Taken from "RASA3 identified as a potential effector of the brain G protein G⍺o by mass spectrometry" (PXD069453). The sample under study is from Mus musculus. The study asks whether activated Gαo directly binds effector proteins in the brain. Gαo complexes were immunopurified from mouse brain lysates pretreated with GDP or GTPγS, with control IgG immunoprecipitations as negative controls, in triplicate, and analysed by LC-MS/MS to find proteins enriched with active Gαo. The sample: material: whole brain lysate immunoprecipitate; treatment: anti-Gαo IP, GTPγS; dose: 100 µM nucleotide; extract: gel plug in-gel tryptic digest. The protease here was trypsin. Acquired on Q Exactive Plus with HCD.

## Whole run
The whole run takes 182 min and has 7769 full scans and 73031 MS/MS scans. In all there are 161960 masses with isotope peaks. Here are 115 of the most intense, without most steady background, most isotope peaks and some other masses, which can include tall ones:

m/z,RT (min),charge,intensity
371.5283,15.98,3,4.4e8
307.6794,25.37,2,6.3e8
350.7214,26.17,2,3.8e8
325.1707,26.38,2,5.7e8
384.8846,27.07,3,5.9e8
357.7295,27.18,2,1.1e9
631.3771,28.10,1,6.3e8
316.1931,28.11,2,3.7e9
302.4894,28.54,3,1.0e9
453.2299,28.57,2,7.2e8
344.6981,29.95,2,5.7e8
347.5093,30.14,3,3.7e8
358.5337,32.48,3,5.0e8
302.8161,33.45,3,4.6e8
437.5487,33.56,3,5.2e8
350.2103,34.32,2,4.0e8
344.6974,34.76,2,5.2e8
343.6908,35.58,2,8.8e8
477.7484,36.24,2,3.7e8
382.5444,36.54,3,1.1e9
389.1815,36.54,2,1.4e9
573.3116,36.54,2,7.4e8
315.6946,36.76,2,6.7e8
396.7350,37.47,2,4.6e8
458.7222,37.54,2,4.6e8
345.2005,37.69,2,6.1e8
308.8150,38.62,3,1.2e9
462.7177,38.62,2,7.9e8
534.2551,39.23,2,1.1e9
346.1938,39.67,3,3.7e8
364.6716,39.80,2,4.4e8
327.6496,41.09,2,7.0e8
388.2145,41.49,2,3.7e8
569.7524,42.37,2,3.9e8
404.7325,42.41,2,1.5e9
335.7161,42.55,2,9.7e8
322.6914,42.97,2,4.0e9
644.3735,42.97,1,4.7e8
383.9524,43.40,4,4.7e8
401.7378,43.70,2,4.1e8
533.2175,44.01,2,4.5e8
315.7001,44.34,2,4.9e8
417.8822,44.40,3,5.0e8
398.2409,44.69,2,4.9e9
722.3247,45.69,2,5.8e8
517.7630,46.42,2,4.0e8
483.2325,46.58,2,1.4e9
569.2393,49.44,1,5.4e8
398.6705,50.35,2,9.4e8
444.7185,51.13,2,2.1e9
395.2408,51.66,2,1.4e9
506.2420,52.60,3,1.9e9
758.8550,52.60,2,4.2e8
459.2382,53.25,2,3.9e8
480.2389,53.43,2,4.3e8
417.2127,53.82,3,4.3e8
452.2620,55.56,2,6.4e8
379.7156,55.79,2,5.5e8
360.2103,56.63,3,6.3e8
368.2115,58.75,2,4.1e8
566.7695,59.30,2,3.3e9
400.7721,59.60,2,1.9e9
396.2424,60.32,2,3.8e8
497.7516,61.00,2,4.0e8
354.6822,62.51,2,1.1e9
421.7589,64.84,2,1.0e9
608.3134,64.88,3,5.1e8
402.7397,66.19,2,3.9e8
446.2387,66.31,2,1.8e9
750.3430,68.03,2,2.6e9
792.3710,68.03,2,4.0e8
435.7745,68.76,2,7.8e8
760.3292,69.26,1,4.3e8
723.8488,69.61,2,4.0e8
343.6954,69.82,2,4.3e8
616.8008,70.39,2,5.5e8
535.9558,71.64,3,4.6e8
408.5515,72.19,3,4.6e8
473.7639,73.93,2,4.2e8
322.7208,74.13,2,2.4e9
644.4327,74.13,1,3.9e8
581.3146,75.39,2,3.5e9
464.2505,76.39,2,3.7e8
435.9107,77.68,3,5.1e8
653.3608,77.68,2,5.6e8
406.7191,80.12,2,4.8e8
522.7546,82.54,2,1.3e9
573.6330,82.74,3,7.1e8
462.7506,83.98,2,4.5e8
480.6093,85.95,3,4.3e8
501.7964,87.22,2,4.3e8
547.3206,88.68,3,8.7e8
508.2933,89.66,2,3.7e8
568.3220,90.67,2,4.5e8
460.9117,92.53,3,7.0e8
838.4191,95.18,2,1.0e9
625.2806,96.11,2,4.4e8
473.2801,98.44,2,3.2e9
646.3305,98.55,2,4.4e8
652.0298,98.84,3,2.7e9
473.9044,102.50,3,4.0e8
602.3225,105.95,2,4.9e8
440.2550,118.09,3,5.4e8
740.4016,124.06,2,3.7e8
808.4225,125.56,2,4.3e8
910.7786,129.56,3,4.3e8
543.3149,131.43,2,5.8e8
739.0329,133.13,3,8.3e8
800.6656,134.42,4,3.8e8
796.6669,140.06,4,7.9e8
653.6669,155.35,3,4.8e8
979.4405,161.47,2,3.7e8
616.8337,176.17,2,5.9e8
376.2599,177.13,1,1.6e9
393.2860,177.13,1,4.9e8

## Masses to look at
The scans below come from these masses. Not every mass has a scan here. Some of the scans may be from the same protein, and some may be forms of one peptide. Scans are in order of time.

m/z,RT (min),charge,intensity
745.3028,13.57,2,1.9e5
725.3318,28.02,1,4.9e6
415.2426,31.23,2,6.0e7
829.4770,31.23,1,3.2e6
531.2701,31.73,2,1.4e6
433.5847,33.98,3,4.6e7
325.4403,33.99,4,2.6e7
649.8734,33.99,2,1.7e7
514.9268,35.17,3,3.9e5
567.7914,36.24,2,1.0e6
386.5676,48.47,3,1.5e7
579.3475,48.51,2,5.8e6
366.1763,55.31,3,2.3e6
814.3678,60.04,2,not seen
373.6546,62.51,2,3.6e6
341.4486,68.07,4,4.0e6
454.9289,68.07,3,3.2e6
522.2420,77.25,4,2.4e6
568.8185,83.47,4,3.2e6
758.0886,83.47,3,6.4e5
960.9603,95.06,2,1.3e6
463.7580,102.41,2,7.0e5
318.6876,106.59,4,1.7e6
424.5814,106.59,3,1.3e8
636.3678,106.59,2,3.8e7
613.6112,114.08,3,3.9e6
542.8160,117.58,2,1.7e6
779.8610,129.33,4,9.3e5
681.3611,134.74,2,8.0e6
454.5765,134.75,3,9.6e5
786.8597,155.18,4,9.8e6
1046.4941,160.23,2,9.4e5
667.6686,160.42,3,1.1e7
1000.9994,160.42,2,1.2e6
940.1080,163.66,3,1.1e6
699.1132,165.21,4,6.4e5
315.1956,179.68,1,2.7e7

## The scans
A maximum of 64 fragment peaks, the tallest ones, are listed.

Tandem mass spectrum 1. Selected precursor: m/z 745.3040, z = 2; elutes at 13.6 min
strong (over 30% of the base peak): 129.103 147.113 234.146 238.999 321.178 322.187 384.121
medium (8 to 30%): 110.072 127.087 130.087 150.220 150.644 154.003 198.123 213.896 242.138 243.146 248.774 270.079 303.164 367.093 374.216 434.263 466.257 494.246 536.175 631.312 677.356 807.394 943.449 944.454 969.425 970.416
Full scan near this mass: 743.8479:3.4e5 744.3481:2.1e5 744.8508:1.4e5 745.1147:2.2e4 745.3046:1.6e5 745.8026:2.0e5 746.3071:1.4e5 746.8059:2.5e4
Annotated peaks: none
Top hit: unknown

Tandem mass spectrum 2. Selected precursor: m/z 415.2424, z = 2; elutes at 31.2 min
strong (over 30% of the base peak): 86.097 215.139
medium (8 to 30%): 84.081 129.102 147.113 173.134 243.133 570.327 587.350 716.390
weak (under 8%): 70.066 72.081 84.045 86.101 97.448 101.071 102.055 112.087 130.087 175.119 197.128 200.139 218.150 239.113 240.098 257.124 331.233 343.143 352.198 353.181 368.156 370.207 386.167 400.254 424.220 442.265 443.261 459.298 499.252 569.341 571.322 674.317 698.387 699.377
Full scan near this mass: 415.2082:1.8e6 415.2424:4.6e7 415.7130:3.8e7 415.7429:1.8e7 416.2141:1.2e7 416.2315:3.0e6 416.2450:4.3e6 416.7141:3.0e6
Annotated peaks: 84.045 (Imm-E-H2O) | 84.081 (Imm-K-NH3) | 86.097 (Imm-L/I) | 101.071 (Imm-Q) | 102.055 (Imm-E) | 129.102 (y1-H2O+) | 130.087 (y1-NH3+) | 147.113 (y1+) | 200.139 (y2-H2O+) | 215.139 (a2+) | 218.150 (y2+) | 243.133 (b2+) | 257.124 (int. QQ) | 331.233 (y3+) | 353.181 (b3-H2O+) | 368.156 (int. EQQ-H2O) | 370.207 (int. QQL) | 386.167 (int. EQQ) | 442.265 (y4-NH3+) | 459.298 (y4+) | 499.252 (b4+) | 570.327 (y5-NH3+) | 587.350 (y5+) | 698.387 (y6-H2O+) | 716.390 (y6+)
Top hit: LEQQLAK, 0.99
Source protein: Coronin-1C (Coro1c, Q9WUM4) (or a close relative)

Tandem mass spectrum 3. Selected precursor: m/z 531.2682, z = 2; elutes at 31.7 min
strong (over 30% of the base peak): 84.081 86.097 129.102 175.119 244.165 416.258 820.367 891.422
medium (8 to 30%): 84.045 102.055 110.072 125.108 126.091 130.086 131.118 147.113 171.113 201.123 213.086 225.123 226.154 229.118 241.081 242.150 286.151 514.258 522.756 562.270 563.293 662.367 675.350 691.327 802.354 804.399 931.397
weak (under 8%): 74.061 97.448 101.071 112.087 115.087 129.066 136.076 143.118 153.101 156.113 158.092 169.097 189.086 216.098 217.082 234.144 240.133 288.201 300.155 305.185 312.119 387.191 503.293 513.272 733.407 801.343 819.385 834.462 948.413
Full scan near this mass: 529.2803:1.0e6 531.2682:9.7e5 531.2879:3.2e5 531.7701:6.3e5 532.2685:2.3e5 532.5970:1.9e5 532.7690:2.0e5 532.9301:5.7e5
Annotated peaks: 84.045 (Imm-E-H2O) | 84.081 (Imm-K-NH3) | 86.097 (Imm-L/I) | 102.055 (Imm-E) | 129.102 (y1-H2O+) | 130.086 (y1-NH3+) | 143.118 (a1+) | 147.113 (y1+) | 171.113 (b1+) | 226.154 (y2-H2O+) | 240.133 (b2-H2O+) | 244.165 (y2+) | 387.191 (b3+) | 522.756 (p-NH3++) | 562.270 (y5+) | 675.350 (y6+) | 801.343 (b7-NH3+) | 804.399 (y7+) | 891.422 (y8+)
Top hit: [Acetyl]-KSELSC[Carbamidomethyl]APK, 0.90
Source protein: Coronin-1C (Coro1c, Q9WUM4)

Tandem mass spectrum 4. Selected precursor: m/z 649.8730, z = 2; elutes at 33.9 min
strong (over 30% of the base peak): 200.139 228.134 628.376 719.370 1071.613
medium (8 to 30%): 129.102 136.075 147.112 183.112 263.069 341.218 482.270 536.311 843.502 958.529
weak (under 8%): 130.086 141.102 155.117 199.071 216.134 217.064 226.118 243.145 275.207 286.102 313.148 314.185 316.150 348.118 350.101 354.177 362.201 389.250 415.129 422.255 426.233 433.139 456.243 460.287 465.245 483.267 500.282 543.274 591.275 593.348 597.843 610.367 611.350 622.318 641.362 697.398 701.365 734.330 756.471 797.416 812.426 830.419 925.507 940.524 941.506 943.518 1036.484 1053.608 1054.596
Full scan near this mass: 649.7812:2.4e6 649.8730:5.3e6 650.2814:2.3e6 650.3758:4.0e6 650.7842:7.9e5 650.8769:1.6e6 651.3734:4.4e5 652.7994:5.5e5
Annotated peaks: 129.102 (y1-H2O+) | 130.086 (y1-NH3+) | 147.112 (y1+) | 200.139 (a2+) | 216.134 (int. SK) | 228.134 (b2+) | 243.145 (int. NK) | 275.207 (y2+) | 316.150 (int. LDS) | 341.218 (b3+) | 354.177 (int. PAAN) | 389.250 (y3+) | 422.255 (y8++) | 456.243 (b4+) | 460.287 (y4+) | 482.270 (int. PAANK) | 536.311 (y10++) | 543.274 (b5+) | 611.350 (y6-NH3+) | 628.376 (y6+) | 641.362 (p-NH3++) | 756.471 (y7+) | 843.502 (y8+) | 940.524 (y9-H2O+) | 941.506 (y9-NH3+) | 958.529 (y9+) | 1053.608 (y10-H2O+) | 1054.596 (y10-NH3+) | 1071.613 (y10+)
Top hit: NILDSKPAANKK, 0.99
Source protein: Coronin-1C (Coro1c, Q9WUM4)

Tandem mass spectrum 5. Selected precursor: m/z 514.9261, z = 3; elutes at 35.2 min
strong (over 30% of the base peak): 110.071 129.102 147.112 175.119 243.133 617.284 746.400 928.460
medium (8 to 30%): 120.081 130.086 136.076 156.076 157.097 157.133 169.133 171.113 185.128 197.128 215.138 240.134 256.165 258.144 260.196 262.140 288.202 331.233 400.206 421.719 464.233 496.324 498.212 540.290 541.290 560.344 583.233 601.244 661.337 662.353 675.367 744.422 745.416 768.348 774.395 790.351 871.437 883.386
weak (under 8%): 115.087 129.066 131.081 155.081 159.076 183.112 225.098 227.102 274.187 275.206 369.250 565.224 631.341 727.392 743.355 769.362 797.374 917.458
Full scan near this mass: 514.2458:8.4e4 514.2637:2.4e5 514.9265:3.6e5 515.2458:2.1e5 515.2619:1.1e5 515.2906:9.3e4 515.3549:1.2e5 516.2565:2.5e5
Annotated peaks: 129.102 (y1-H2O+) | 130.086 (y1-NH3+) | 147.112 (y1+) | 275.206 (y2+) | 560.344 (y5+) | 583.233 (b5-H2O+) | 601.244 (b5+) | 675.367 (y6+) | 746.400 (y7+) | 797.374 (b7+)
Top hit: [Acetyl]-EKDDAPVADGVEKK, 0.30 / something else, 0.70
Source protein: Neuromodulin (Gap43, P06837), if the peptide is right

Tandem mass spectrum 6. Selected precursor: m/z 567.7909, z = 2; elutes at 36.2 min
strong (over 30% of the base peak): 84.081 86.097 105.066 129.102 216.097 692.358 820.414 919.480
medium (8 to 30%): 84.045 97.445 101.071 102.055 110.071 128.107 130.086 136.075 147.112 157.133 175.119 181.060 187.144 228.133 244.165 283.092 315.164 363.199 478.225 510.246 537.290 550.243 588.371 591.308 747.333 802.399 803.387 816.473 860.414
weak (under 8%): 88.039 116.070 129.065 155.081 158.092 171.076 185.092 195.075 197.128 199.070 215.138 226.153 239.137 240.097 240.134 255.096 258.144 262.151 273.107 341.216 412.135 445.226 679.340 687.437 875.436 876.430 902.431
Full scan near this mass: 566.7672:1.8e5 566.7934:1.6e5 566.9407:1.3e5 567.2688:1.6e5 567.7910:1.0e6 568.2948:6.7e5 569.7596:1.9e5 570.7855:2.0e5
Annotated peaks: 84.045 (Imm-Q-NH3) | 86.097 (Imm-L/I) | 88.039 (Imm-D) | 101.071 (Imm-Q) | 158.092 (y1-NH3+) | 175.119 (y1+) | 187.144 (int. TI-CO) | 197.128 (int. TI-H2O) | 199.070 (b2-NH3+) | 215.138 (int. TI) | 216.097 (b2+) | 228.133 (int. QV) | 262.151 (y2+) | 315.164 (b3+) | 363.199 (y3+) | 478.225 (y4+) | 591.308 (y5+) | 692.358 (y6+) | 802.399 (y7-H2O+) | 803.387 (y7-NH3+) | 820.414 (y7+) | 919.480 (y8+)
Top hit: SQVQTIDTSR, 0.99
Source protein: Rab effector MyRIP (Myrip, Q8K3I4)

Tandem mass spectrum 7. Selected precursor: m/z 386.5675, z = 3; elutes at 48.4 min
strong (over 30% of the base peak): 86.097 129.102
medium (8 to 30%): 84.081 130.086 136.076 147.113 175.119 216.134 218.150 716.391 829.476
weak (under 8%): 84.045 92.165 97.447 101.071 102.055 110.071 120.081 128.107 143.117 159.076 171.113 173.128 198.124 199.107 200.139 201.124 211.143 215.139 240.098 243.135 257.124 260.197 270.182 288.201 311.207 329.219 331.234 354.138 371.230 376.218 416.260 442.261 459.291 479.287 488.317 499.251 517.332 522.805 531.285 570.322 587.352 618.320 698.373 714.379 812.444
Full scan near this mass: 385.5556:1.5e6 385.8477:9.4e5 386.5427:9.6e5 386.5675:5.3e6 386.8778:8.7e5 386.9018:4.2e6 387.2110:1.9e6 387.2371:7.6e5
Relative to scan 2, the neutral mass is about 328.21 Da heavier. The peaks in common include scan 2's y1+, y2+, y3+, y4+, y5+ and y6+.
Annotated peaks: 84.045 (Imm-E-H2O) | 84.081 (Imm-K-NH3) | 86.097 (Imm-L/I) | 101.071 (Imm-Q) | 102.055 (Imm-E) | 129.102 (y1-H2O+) | 130.086 (y1-NH3+) | 147.113 (y1+) | 173.128 (a2+) | 198.124 (int. SK-H2O) | 200.139 (y2-H2O+) | 201.124 (b2+) | 215.139 (int. LE-CO) | 216.134 (int. SK) | 218.150 (y2+) | 243.135 (int. LE) | 257.124 (int. QQ) | 311.207 (b3-H2O+) | 329.219 (b3+) | 331.234 (y3+) | 371.230 (int. KLE) | 442.261 (y4-NH3+) | 459.291 (y4+) | 479.287 (y8++) | 499.251 (int. LEQQ) | 522.805 (y9++) | 570.322 (y5-NH3+) | 587.352 (y5+) | 716.391 (y6+) | 812.444 (y7-NH3+) | 829.476 (y7+)
Top hit: ISKLEQQLAK, 0.99
Source protein: Coronin-1C (Coro1c, Q9WUM4)

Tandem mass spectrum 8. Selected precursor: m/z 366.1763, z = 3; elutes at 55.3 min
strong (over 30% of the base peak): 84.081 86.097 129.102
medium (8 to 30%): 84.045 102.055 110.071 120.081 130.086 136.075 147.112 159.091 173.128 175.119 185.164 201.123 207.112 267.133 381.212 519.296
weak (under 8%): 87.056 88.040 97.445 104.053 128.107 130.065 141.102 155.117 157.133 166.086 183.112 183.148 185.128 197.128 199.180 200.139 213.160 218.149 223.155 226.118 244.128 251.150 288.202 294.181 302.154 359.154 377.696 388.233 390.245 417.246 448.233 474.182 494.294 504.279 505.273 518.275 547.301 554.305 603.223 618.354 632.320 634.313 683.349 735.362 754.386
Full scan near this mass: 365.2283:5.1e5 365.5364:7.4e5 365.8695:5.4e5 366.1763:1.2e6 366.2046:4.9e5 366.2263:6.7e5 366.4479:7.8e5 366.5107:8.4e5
Annotated peaks: 84.045 (Imm-E-H2O) | 84.081 (Imm-K-NH3) | 86.097 (Imm-L/I) | 88.040 (a1+) | 102.055 (Imm-E) | 120.081 (Imm-F) | 129.102 (y1-H2O+) | 130.086 (y1-NH3+) | 147.112 (y1+) | 226.118 (b2-H2O+) | 244.128 (b2+) | 294.181 (y2+) | 359.154 (b3+) | 381.212 (y3+) | 474.182 (b4+) | 494.294 (y4+) | 603.223 (b5+)
Top hit: DKDDELSFK, 0.85 / ATADDELSFK, 0.05
Likely also present: NIIAEHEIR (3+, m/z 365.54): 175.119 (y1+) | 288.202 (y2+) | 417.246 (y3+) | 554.305 (y4+) | 683.349 (y5+) | 754.386 (y6+)

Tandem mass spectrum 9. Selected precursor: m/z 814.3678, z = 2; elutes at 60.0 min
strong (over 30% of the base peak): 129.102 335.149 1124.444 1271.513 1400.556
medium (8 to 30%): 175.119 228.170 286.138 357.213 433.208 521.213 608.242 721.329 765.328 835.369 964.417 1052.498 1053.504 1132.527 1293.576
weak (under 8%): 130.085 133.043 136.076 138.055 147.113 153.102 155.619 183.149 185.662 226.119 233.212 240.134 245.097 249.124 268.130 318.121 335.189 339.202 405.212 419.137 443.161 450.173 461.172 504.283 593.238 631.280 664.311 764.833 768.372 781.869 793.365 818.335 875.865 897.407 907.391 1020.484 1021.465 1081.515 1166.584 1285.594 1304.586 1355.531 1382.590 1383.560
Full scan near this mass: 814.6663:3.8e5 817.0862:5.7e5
Annotated peaks: 133.043 (Imm-C(cam)) | 175.119 (y1+) | 228.170 (b2+) | 318.121 (y2-NH3+) | 335.149 (y2+) | 339.202 (b3-H2O+) | 357.213 (b3+) | 405.212 (int. KEF) | 450.173 (y3+) | 504.283 (b4+) | 521.213 (y4+) | 608.242 (y5+) | 664.311 (b5+) | 721.329 (y6+) | 764.833 (y12++) | 818.335 (y7-NH3+) | 835.369 (y7+) | 907.391 (b7+) | 964.417 (y8+) | 1020.484 (b8+) | 1124.444 (y9+) | 1271.513 (y10+) | 1293.576 (b11+) | 1400.556 (y11+)
Top hit: VKEFC[Carbamidomethyl]ENLSADC[Carbamidomethyl]R, 0.99
Source protein: Serine/threonine-protein phosphatase 2A 65 kDa regulatory subunit A alpha isoform (Ppp2r1a, Q76MZ3)

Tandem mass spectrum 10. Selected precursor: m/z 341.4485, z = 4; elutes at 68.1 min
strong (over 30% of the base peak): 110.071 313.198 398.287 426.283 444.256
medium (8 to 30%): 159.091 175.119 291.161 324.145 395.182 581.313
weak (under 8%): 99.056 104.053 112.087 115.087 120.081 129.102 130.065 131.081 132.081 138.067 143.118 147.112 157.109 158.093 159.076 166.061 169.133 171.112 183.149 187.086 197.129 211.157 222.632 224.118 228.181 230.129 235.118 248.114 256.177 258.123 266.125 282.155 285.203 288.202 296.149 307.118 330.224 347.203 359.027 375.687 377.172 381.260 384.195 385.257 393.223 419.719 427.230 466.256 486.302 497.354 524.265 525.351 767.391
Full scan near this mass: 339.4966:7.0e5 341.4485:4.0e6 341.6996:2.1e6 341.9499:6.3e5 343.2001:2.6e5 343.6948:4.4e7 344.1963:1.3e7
Annotated peaks: 110.071 (Imm-H) | 112.087 (Imm-R-NH3) | 120.081 (b2-NH3++) | 143.118 (int. GI-CO) | 157.109 (y1-H2O+) | 158.093 (y1-NH3+) | 159.091 (Imm-W) | 171.112 (int. GI) | 175.119 (y1+) | 222.632 (y4++) | 228.181 (a2+) | 230.129 (int. AW-CO) | 235.118 (int. HP) | 256.177 (b2+) | 258.123 (int. AW) | 282.155 (y5-H2O++) | 285.203 (a3+) | 291.161 (y5++) | 296.149 (int. WH-CO) | 313.198 (b3+) | 324.145 (int. WH) | 347.203 (y3+) | 375.687 (y6-NH3++) | 395.182 (int. AWH) | 398.287 (a4+) | 419.719 (y7++) | 426.283 (b4+) | 427.230 (y4-NH3+) | 444.256 (y4+) | 497.354 (a5+) | 525.351 (b5+) | 581.313 (y5+) | 767.391 (y6+)
Top hit: RVGIVAWHPTAR, 0.99
Source protein: Coronin-1C (Coro1c, Q9WUM4)

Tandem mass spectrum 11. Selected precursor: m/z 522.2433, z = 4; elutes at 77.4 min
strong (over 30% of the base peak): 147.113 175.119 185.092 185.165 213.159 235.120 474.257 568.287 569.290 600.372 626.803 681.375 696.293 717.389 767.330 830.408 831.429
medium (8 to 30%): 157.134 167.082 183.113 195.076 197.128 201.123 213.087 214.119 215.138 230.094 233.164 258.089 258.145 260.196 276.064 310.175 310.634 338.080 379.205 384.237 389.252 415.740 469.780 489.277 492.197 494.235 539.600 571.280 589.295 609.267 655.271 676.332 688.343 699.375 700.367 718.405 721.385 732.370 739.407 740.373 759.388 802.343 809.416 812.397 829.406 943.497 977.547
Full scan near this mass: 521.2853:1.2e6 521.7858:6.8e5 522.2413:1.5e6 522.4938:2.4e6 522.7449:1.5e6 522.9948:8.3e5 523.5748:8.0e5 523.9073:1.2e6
Annotated peaks: 147.113 (y1+) | 185.092 (a2+) | 195.076 (b2-H2O+) | 213.087 (b2+) | 258.145 (y2-H2O+) | 415.740 (y7++) | 474.257 (y4+) | 489.277 (y8++) | 539.600 (y13+++) | 569.290 (y9++) | 626.803 (y10++) | 676.332 (y11++) | 699.375 (y6-H2O+) | 700.367 (y6-NH3+) | 717.389 (y6+) | 740.373 (y12++) | 977.547 (y8+)
Top hit: DPC[Carbamidomethyl]PHQVDC[Carbamidomethyl]FLSRPTEK, 0.99
Source protein: Gap junction alpha-1 protein (Gja1, P23242)

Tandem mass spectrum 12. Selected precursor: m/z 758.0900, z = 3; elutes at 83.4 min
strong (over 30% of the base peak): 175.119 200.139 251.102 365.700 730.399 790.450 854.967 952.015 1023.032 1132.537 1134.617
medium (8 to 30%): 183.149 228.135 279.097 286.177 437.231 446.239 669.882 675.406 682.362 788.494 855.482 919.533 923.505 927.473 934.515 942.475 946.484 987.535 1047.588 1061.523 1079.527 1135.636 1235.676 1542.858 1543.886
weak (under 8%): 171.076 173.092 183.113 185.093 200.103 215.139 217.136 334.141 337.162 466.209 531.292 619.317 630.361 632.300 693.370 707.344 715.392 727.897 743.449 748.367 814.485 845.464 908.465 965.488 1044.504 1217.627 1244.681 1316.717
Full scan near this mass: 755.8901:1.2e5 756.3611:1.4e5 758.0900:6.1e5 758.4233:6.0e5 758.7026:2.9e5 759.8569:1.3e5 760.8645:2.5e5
Annotated peaks: 175.119 (y1+) | 185.093 (int. PS) | 200.103 (int. AAG) | 337.162 (int. AAGH) | 365.700 (y6++) | 446.239 (y4+) | 669.882 (y12++) | 693.370 (b7+) | 715.392 (y20+++) | 730.399 (y6+) | 790.450 (y14++) | 854.967 (y15++) | 923.505 (y16++) | 927.473 (y8-NH3+) | 934.515 (b9+) | 952.015 (y17++) | 987.535 (y18++) | 1542.858 (b15+)
Top hit: KVAAGHELQPLAIVDQRPSSR, 0.99
Source protein: Gap junction alpha-1 protein (Gja1, P23242)

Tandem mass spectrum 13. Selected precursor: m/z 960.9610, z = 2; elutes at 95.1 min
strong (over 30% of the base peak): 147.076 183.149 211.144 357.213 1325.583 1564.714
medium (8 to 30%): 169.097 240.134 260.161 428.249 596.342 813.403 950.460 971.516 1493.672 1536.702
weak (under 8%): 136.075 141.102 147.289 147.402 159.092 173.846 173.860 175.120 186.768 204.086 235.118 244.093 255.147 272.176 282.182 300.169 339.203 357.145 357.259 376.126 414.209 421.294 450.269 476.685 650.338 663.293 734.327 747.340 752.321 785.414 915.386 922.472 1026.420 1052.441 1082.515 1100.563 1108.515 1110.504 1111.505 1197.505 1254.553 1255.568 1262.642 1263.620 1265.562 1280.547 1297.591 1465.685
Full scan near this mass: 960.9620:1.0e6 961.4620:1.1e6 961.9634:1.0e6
Annotated peaks: 136.075 (Imm-Y) | 141.102 (int. AP-CO) | 147.076 (y1+) | 159.092 (Imm-W) | 169.097 (int. AP) | 183.149 (int. PL-CO) | 211.144 (int. PL) | 240.134 (int. APA) | 260.161 (y2+) | 272.176 (a2+) | 282.182 (int. APL) | 300.169 (b2+) | 339.203 (y3-H2O+) | 357.213 (y3+) | 376.126 (int. C[Carbamidomethyl]SGA) | 414.209 (b3+) | 428.249 (y4+) | 450.269 (int. PAAPL) | 596.342 (y6+) | 650.338 (b5+) | 663.293 (b11++) | 747.340 (b13++) | 785.414 (a6+) | 813.403 (b6+) | 922.472 (a7+) | 950.460 (b7+) | 1108.515 (y11+) | 1110.504 (b8+) | 1111.505 (b8+ iso1) | 1197.505 (b9+) | 1254.553 (b10+) | 1297.591 (a11+) | 1325.583 (b11+) | 1465.685 (a13+) | 1493.672 (b13+) | 1564.714 (b14+)
Top hit: WLNVHYHC[Carbamidomethyl]SGAPAAPLQ, 0.99
Source protein: Calcium/calmodulin-dependent protein kinase type II subunit gamma (Camk2g, Q923T9)

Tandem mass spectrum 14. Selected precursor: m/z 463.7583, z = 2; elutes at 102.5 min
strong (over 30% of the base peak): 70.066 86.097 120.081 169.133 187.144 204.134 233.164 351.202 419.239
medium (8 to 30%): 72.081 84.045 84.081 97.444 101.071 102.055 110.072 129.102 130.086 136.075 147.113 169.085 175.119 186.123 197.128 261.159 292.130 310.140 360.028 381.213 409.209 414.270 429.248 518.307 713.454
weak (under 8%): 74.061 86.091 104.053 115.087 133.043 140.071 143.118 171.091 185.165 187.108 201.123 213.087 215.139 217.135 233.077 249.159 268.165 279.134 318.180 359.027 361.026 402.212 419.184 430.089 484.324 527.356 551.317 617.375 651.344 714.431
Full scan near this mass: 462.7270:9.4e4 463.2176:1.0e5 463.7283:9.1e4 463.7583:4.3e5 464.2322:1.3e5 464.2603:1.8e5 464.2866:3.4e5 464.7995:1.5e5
Annotated peaks: 70.066 (Imm-P) | 72.081 (Imm-V) | 74.061 (Imm-T) | 84.045 (a1+) | 101.071 (Imm-Q) | 120.081 (Imm-F) | 175.119 (y1+) | 213.087 (b2+) | 292.130 (b3-H2O+) | 310.140 (b3+) | 381.213 (a4+) | 402.212 (y3-NH3+) | 409.209 (b4+) | 419.239 (y3+) | 518.307 (y4+) | 617.375 (y5+) | 714.431 (y6+)
Top hit: [Gln->pyro-Glu]-QTPVVPFR, 0.99
Source protein: Signal-induced proliferation-associated 1-like protein 3 (Sipa1l3, G3X9J0)

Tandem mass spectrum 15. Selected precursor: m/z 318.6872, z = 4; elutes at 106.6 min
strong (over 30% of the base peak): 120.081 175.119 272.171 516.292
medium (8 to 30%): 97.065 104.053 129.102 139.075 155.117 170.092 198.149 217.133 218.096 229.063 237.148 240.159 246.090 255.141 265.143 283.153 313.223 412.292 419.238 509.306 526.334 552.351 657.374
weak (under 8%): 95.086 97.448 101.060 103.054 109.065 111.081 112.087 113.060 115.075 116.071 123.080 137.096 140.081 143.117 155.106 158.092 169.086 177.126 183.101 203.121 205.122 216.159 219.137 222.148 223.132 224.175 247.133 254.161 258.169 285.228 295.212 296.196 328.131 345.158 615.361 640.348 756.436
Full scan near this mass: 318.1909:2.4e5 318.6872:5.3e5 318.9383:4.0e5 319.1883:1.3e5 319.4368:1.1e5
Annotated peaks: 104.053 (Imm-M) | 112.087 (Imm-R-NH3) | 120.081 (Imm-F) | 158.092 (y1-NH3+) | 175.119 (y1+) | 218.096 (int. NM-CO) | 224.175 (b2-H2O+) | 246.090 (int. NM) | 254.161 (y2-H2O+) | 255.141 (y2-NH3+) | 272.171 (y2+) | 285.228 (a3+) | 295.212 (b3-H2O+) | 296.196 (b3-NH3+) | 313.223 (b3+) | 345.158 (int. VNM) | 412.292 (b4+) | 419.238 (y3+) | 509.306 (b5-NH3+) | 516.292 (y4+) | 526.334 (b5+) | 615.361 (y5+) | 640.348 (b6-NH3+) | 657.374 (b6+) | 756.436 (b7+)
Top hit: KLAVNMVPFPR, 0.99
Source protein: Tubulin beta-4B chain (Tubb4b, P68372) (or a close relative)

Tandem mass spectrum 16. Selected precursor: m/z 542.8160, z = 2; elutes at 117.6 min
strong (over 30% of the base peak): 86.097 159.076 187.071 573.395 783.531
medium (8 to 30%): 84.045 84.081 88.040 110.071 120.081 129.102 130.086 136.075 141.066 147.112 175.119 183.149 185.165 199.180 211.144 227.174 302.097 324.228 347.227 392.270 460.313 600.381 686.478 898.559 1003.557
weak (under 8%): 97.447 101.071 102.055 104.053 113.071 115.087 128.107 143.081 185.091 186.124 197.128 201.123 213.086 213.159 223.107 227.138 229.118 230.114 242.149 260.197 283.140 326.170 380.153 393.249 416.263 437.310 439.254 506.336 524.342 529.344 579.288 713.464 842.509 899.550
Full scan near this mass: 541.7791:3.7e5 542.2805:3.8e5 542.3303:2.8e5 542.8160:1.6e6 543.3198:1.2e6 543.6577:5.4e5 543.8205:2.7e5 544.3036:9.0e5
Annotated peaks: 84.081 (Imm-K-NH3) | 86.097 (Imm-L/I) | 88.040 (a1+) | 129.102 (y1-H2O+) | 130.086 (y1-NH3+) | 147.112 (y1+) | 159.076 (a2+) | 183.149 (int. PI-CO) | 185.091 (int. DP-CO) | 187.071 (b2+) | 199.180 (int. IL-CO) | 201.123 (int. IS) | 211.144 (int. PI) | 213.086 (int. DP) | 227.174 (int. IL) | 260.197 (y2+) | 302.097 (b3+) | 324.228 (int. PIL) | 326.170 (int. DPI) | 347.227 (y3+) | 392.270 (y7++) | 437.310 (int. PILI) | 439.254 (int. DPIL) | 460.313 (y4+) | 524.342 (int. PILIS) | 573.395 (y5+) | 686.478 (y6+) | 783.531 (y7+) | 898.559 (y8+)
Top hit: N[Deamidated]ADPILISLK, 0.95
Source protein: Coronin-1C (Coro1c, Q9WUM4)

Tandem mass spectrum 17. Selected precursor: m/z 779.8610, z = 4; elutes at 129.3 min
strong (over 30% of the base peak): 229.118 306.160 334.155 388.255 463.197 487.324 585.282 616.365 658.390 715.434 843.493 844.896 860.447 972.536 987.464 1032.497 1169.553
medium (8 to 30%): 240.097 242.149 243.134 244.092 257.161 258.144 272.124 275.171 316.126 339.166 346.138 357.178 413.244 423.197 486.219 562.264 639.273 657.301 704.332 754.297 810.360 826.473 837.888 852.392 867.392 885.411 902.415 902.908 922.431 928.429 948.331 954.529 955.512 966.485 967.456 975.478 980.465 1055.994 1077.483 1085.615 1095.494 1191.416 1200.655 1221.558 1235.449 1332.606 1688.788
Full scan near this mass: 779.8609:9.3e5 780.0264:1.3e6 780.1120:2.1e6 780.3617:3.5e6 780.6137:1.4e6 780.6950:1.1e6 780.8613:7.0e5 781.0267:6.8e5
Annotated peaks: 229.118 (int. EV) | 242.149 (int. LQ) | 243.134 (int. LE) | 306.160 (a2+) | 334.155 (b2+) | 357.178 (int. DLQ) | 423.197 (int. HGID) | 463.197 (b3+) | 562.264 (b4+) | 585.282 (y10++) | 657.301 (int. PTGTYH) | 658.390 (y5+) | 704.332 (y19+++) | 844.896 (y15++) | 852.392 (y23+++) | 860.447 (y7+) | 885.411 (y24+++) | 902.415 (y16++) | 902.908 (y16++ iso1) | 928.429 (y25+++) | 975.478 (y8+) | 987.464 (y18++) | 1032.497 (y9+) | 1055.994 (y19++) | 1169.553 (y10+) | 1332.606 (y11+) | 1688.788 (y15+)
Top hit: FWEVISDEHGIDPTGTYHGDSDLQLER, 0.99
Source protein: Tubulin beta-4B chain (Tubb4b, P68372) (or a close relative)

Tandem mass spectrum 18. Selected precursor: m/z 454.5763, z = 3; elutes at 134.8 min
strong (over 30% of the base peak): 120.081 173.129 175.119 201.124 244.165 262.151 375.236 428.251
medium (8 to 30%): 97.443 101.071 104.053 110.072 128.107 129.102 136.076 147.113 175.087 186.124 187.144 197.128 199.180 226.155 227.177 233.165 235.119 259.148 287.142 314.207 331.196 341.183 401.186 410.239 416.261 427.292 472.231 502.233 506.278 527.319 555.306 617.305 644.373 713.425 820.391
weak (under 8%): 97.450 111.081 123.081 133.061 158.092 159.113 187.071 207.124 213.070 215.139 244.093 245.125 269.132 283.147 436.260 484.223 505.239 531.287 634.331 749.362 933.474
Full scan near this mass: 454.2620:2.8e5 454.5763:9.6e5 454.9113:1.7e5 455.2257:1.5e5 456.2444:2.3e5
Annotated peaks: 104.053 (Imm-M) | 120.081 (Imm-F) | 129.102 (y1-H2O+) | 147.113 (y1+) | 226.155 (y2-H2O+) | 244.165 (y2+) | 259.148 (a2+) | 269.132 (b2-H2O+) | 287.142 (b2+) | 331.196 (y3+) | 401.186 (b3+) | 410.239 (y4-H2O+) | 428.251 (y4+) | 484.223 (b4-H2O+) | 502.233 (b4+) | 527.319 (y5+) | 713.425 (y7+)
Top hit: [Delta:H(2)C(2)]-IM[Oxidation]NTFSVVPSPK, 0.90
Source protein: Tubulin beta-4B chain (Tubb4b, P68372) (or a close relative)

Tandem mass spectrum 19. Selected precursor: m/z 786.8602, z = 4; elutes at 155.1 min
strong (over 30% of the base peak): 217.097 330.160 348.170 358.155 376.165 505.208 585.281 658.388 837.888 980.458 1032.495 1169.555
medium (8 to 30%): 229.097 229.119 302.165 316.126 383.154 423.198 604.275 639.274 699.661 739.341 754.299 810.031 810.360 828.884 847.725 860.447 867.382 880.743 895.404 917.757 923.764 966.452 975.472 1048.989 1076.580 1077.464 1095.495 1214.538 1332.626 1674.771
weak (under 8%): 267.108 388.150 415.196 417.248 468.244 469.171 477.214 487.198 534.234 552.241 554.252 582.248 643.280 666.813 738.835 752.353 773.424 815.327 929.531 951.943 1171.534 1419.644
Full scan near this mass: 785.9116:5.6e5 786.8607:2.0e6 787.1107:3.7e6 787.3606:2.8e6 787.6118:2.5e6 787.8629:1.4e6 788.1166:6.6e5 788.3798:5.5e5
Annotated peaks: 415.196 (int. WEV) | 417.248 (y3+) | 423.198 (int. HGID) | 469.171 (int. SDEH) | 585.281 (y10++) | 658.388 (y5+) | 666.813 (y11++) | 773.424 (y6+) | 810.360 (y14++) | 860.447 (y7+) | 867.382 (b23+++) | 975.472 (y8+) | 1032.495 (y9+) | 1169.555 (y10+) | 1332.626 (y11+)
Top hit: FWEVISDEHGIDPT[Formyl]GTYHGDSDLQLER, 0.15 / FWEVISDEHGIDPTGT[Formyl]YHGDSDLQLER, 0.15 / something else, 0.70
Source protein: Tubulin beta-4B chain (Tubb4b, P68372) (or a close relative), if the peptide is right

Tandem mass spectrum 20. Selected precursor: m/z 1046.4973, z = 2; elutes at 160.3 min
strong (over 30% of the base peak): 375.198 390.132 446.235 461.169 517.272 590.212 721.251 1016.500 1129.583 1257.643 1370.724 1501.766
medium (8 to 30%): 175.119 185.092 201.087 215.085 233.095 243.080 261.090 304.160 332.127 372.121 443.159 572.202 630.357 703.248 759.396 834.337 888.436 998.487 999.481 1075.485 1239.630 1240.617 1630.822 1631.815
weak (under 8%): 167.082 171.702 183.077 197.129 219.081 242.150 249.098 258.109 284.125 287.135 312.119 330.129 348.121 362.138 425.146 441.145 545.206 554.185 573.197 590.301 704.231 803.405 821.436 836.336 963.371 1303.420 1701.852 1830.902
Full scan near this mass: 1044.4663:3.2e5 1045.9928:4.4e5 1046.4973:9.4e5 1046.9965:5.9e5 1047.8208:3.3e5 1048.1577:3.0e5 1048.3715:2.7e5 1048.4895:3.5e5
Annotated peaks: 175.119 (y1+) | 233.095 (a2+) | 243.080 (b2-H2O+) | 261.090 (b2+) | 332.127 (int. MEA) | 362.138 (a3+) | 372.121 (b3-H2O+) | 390.132 (b3+) | 443.159 (b4-H2O+) | 461.169 (b4+) | 888.436 (b8+) | 1630.822 (y15+) | 1631.815 (y15+ iso1) | 1701.852 (y16+) | 1830.902 (y17+)
Top hit: EMEAALSRSPETFPTPDGR picked at isotope +1, 0.65 / something else, 0.35
Source protein: Epiplakin (Eppk1, Q8R0W0), if the peptide is right

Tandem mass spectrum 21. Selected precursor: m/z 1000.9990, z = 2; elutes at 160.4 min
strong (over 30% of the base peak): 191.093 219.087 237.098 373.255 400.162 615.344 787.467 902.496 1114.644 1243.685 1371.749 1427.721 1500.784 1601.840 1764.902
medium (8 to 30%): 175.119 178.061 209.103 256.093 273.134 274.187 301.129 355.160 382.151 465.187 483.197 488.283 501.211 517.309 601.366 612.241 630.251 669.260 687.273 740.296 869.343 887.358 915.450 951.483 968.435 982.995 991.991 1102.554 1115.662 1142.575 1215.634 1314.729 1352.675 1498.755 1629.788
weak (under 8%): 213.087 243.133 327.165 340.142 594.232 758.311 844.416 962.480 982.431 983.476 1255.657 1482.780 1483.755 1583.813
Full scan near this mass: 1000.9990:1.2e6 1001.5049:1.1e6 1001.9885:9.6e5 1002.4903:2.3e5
Annotated peaks: 175.119 (y1+) | 209.103 (a2+) | 219.087 (b2-H2O+) | 237.098 (b2+) | 243.133 (int. EL) | 273.134 (int. HY-CO) | 274.187 (y2+) | 301.129 (int. HY) | 373.255 (y3+) | 382.151 (b3-H2O+) | 400.162 (b3+) | 483.197 (b4-H2O+) | 488.283 (y4+) | 501.211 (b4+) | 601.366 (y5+) | 612.241 (b5-H2O+) | 630.251 (b5+) | 669.260 (b6-H2O+) | 687.273 (b6+) | 740.296 (b7-H2O+) | 758.311 (b7+) | 787.467 (y7+) | 869.343 (b8-H2O+) | 887.358 (b8+) | 902.496 (y8+) | 951.483 (y17++) | 982.431 (b9-H2O+) | 991.991 (p-H2O++) | 1114.644 (y10+) | 1243.685 (y11+) | 1314.729 (y12+) | 1371.749 (y13+) | 1482.780 (y14-H2O+) | 1483.755 (y14-NH3+) | 1500.784 (y14+) | 1601.840 (y15+) | 1764.902 (y16+)
Top hit: [Acetyl]-GHYTEGAELVDSVLDVVR, 0.90
Source protein: Tubulin beta-4B chain (Tubb4b, P68372) (or a close relative)

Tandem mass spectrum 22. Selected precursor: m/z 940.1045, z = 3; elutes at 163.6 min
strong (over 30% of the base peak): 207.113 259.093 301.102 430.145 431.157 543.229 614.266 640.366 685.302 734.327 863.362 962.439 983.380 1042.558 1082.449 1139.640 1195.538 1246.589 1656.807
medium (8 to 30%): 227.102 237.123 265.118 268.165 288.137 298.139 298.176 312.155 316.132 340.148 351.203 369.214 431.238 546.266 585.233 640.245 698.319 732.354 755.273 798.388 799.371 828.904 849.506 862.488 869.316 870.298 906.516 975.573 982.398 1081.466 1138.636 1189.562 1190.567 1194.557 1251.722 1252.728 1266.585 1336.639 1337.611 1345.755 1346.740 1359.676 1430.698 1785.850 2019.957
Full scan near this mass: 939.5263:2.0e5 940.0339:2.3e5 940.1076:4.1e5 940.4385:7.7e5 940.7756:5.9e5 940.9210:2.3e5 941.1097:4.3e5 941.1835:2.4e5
Annotated peaks: 268.165 (int. PGL) | 288.137 (a2+) | 298.139 (int. PEA) | 316.132 (b2+) | 369.214 (int. PGLT) | 431.157 (b3+) | 431.238 (y3+) | 546.266 (y4+) | 585.233 (b5+) | 698.319 (b6+) | 734.327 (y6+) | 799.371 (b7+) | 828.904 (y15++) | 863.362 (y7+) | 962.439 (y8+) | 1189.562 (y10+) | 1190.567 (y10+ iso1) | 1194.557 (y22++) | 1246.589 (y11+) | 1359.676 (y12+) | 1430.698 (y13+) | 1656.807 (y15+) | 1785.850 (y16+) | 2019.957 (y18+)
Top hit: [Acetyl]-IC[Carbamidomethyl]DPGLTSFEPEALGNLVEGMDFHK, 0.90
Source protein: Calcium/calmodulin-dependent protein kinase type II subunit gamma (Camk2g, Q923T9)

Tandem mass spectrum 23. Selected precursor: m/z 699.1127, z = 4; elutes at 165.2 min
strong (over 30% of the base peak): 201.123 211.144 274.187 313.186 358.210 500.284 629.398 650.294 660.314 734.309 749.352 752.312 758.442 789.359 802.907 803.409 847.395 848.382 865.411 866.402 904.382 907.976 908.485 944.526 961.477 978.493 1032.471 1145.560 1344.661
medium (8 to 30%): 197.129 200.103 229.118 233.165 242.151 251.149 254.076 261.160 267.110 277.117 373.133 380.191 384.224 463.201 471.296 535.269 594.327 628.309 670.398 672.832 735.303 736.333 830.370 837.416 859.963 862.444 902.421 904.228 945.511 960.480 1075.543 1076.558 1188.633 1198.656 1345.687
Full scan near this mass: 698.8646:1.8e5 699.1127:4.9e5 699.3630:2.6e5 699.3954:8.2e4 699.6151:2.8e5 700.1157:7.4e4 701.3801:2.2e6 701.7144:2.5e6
Annotated peaks: 274.187 (y2+) | 313.186 (int. LAQ) | 358.210 (int. PLF) | 380.191 (int. IEH) | 471.296 (int. LPLF) | 500.284 (y4+) | 628.309 (y10-H2O++) | 660.314 (y5+) | 672.832 (y11++) | 735.303 (b6-H2O+) | 789.359 (y6+) | 802.907 (y13++) | 803.409 (y13++ iso1) | 848.382 (b7-H2O+) | 866.402 (b7+) | 904.382 (y7+) | 907.976 (y15++) | 908.485 (y15++ iso1) | 945.511 (b16++) | 961.477 (b8-H2O+) | 1032.471 (y8+) | 1145.560 (y9+) | 1344.661 (y11+)
Top hit: [Carbamyl]-DNTIEHLLPLFLAQLKDEC[Carbamidomethyl]PEVR, 0.50 / something else, 0.50
Source protein: Serine/threonine-protein phosphatase 2A 65 kDa regulatory subunit A alpha isoform (Ppp2r1a, Q76MZ3), if the peptide is right

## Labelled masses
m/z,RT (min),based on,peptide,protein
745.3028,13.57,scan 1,unknown,-
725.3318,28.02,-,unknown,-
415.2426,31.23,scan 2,LEQQLAK,Coro1c (or a close relative)
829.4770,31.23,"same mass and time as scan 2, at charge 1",LEQQLAK,Coro1c (or a close relative)
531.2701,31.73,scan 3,[Acetyl]-KSELSC[Carbamidomethyl]APK,Coro1c
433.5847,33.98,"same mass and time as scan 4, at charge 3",NILDSKPAANKK,Coro1c
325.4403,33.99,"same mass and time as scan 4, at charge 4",NILDSKPAANKK,Coro1c
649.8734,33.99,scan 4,NILDSKPAANKK,Coro1c
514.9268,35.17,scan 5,[Acetyl]-EKDDAPVADGVEKK (only a guess),"Gap43, if the peptide is right"
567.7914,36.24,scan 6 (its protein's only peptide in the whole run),SQVQTIDTSR,Myrip (rests on one peptide)
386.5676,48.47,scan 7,ISKLEQQLAK,Coro1c
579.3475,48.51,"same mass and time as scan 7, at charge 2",ISKLEQQLAK,Coro1c
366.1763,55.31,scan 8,DKDDELSFK,-
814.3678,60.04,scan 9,VKEFC[Carbamidomethyl]ENLSADC[Carbamidomethyl]R,Ppp2r1a
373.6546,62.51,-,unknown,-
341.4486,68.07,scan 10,RVGIVAWHPTAR,Coro1c
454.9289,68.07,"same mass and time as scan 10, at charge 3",RVGIVAWHPTAR,Coro1c
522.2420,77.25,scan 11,DPC[Carbamidomethyl]PHQVDC[Carbamidomethyl]FLSRPTEK,Gja1
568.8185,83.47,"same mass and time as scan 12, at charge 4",KVAAGHELQPLAIVDQRPSSR,Gja1
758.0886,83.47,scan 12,KVAAGHELQPLAIVDQRPSSR,Gja1
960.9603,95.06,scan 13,WLNVHYHC[Carbamidomethyl]SGAPAAPLQ,Camk2g
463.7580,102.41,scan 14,[Gln->pyro-Glu]-QTPVVPFR,Sipa1l3
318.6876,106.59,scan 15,KLAVNMVPFPR,Tubb4b (or a close relative)
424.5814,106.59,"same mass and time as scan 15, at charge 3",KLAVNMVPFPR,Tubb4b (or a close relative)
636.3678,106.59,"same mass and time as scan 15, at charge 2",KLAVNMVPFPR,Tubb4b (or a close relative)
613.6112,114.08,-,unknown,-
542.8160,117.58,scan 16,N[Deamidated]ADPILISLK,Coro1c
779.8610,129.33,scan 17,FWEVISDEHGIDPTGTYHGDSDLQLER,Tubb4b (or a close relative)
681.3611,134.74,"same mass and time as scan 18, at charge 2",[Delta:H(2)C(2)]-IM[Oxidation]NTFSVVPSPK,Tubb4b (or a close relative)
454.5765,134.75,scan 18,[Delta:H(2)C(2)]-IM[Oxidation]NTFSVVPSPK,Tubb4b (or a close relative)
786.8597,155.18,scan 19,FWEVISDEHGIDPT[Formyl]GTYHGDSDLQLER (only a guess),"Tubb4b (or a close relative), if the peptide is right"
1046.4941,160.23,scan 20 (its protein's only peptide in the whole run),EMEAALSRSPETFPTPDGR picked at isotope +1 (uncertain),"Eppk1, if the peptide is right (rests on one peptide)"
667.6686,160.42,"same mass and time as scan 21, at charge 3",[Acetyl]-GHYTEGAELVDSVLDVVR,Tubb4b (or a close relative)
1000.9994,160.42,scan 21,[Acetyl]-GHYTEGAELVDSVLDVVR,Tubb4b (or a close relative)
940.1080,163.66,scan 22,[Acetyl]-IC[Carbamidomethyl]DPGLTSFEPEALGNLVEGMDFHK,Camk2g
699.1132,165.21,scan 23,[Carbamyl]-DNTIEHLLPLFLAQLKDEC[Carbamidomethyl]PEVR (uncertain),"Ppp2r1a, if the peptide is right"
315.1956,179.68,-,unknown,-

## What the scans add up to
- Scans 2, 3, 4, 7, 10 and 16: 6 peptides of Coronin-1C (Coro1c, Q9WUM4). These scans cover residues 132-143, 382-391, 408-427 and 462-471 of its 474 residues. 1 of the peptides could also come from a close relative.
- Scans 11 and 12: 2 peptides of Gap junction alpha-1 protein (Gja1, P23242). These scans cover residues 190-206 and 346-366 of its 382 residues.
- Scans 13 and 22: 2 peptides of Calcium/calmodulin-dependent protein kinase type II subunit gamma (Camk2g, Q923T9). These scans cover residues 423-447 and 513-529 of its 529 residues.
- Scans 15, 17, 18 and 21: 4 peptides of Tubulin beta-4B chain (Tubb4b, P68372). These scans cover residues 20-46, 104-121, 163-174 and 252-262 of its 445 residues. Each could also come from a close relative. Scan 19 may belong here too.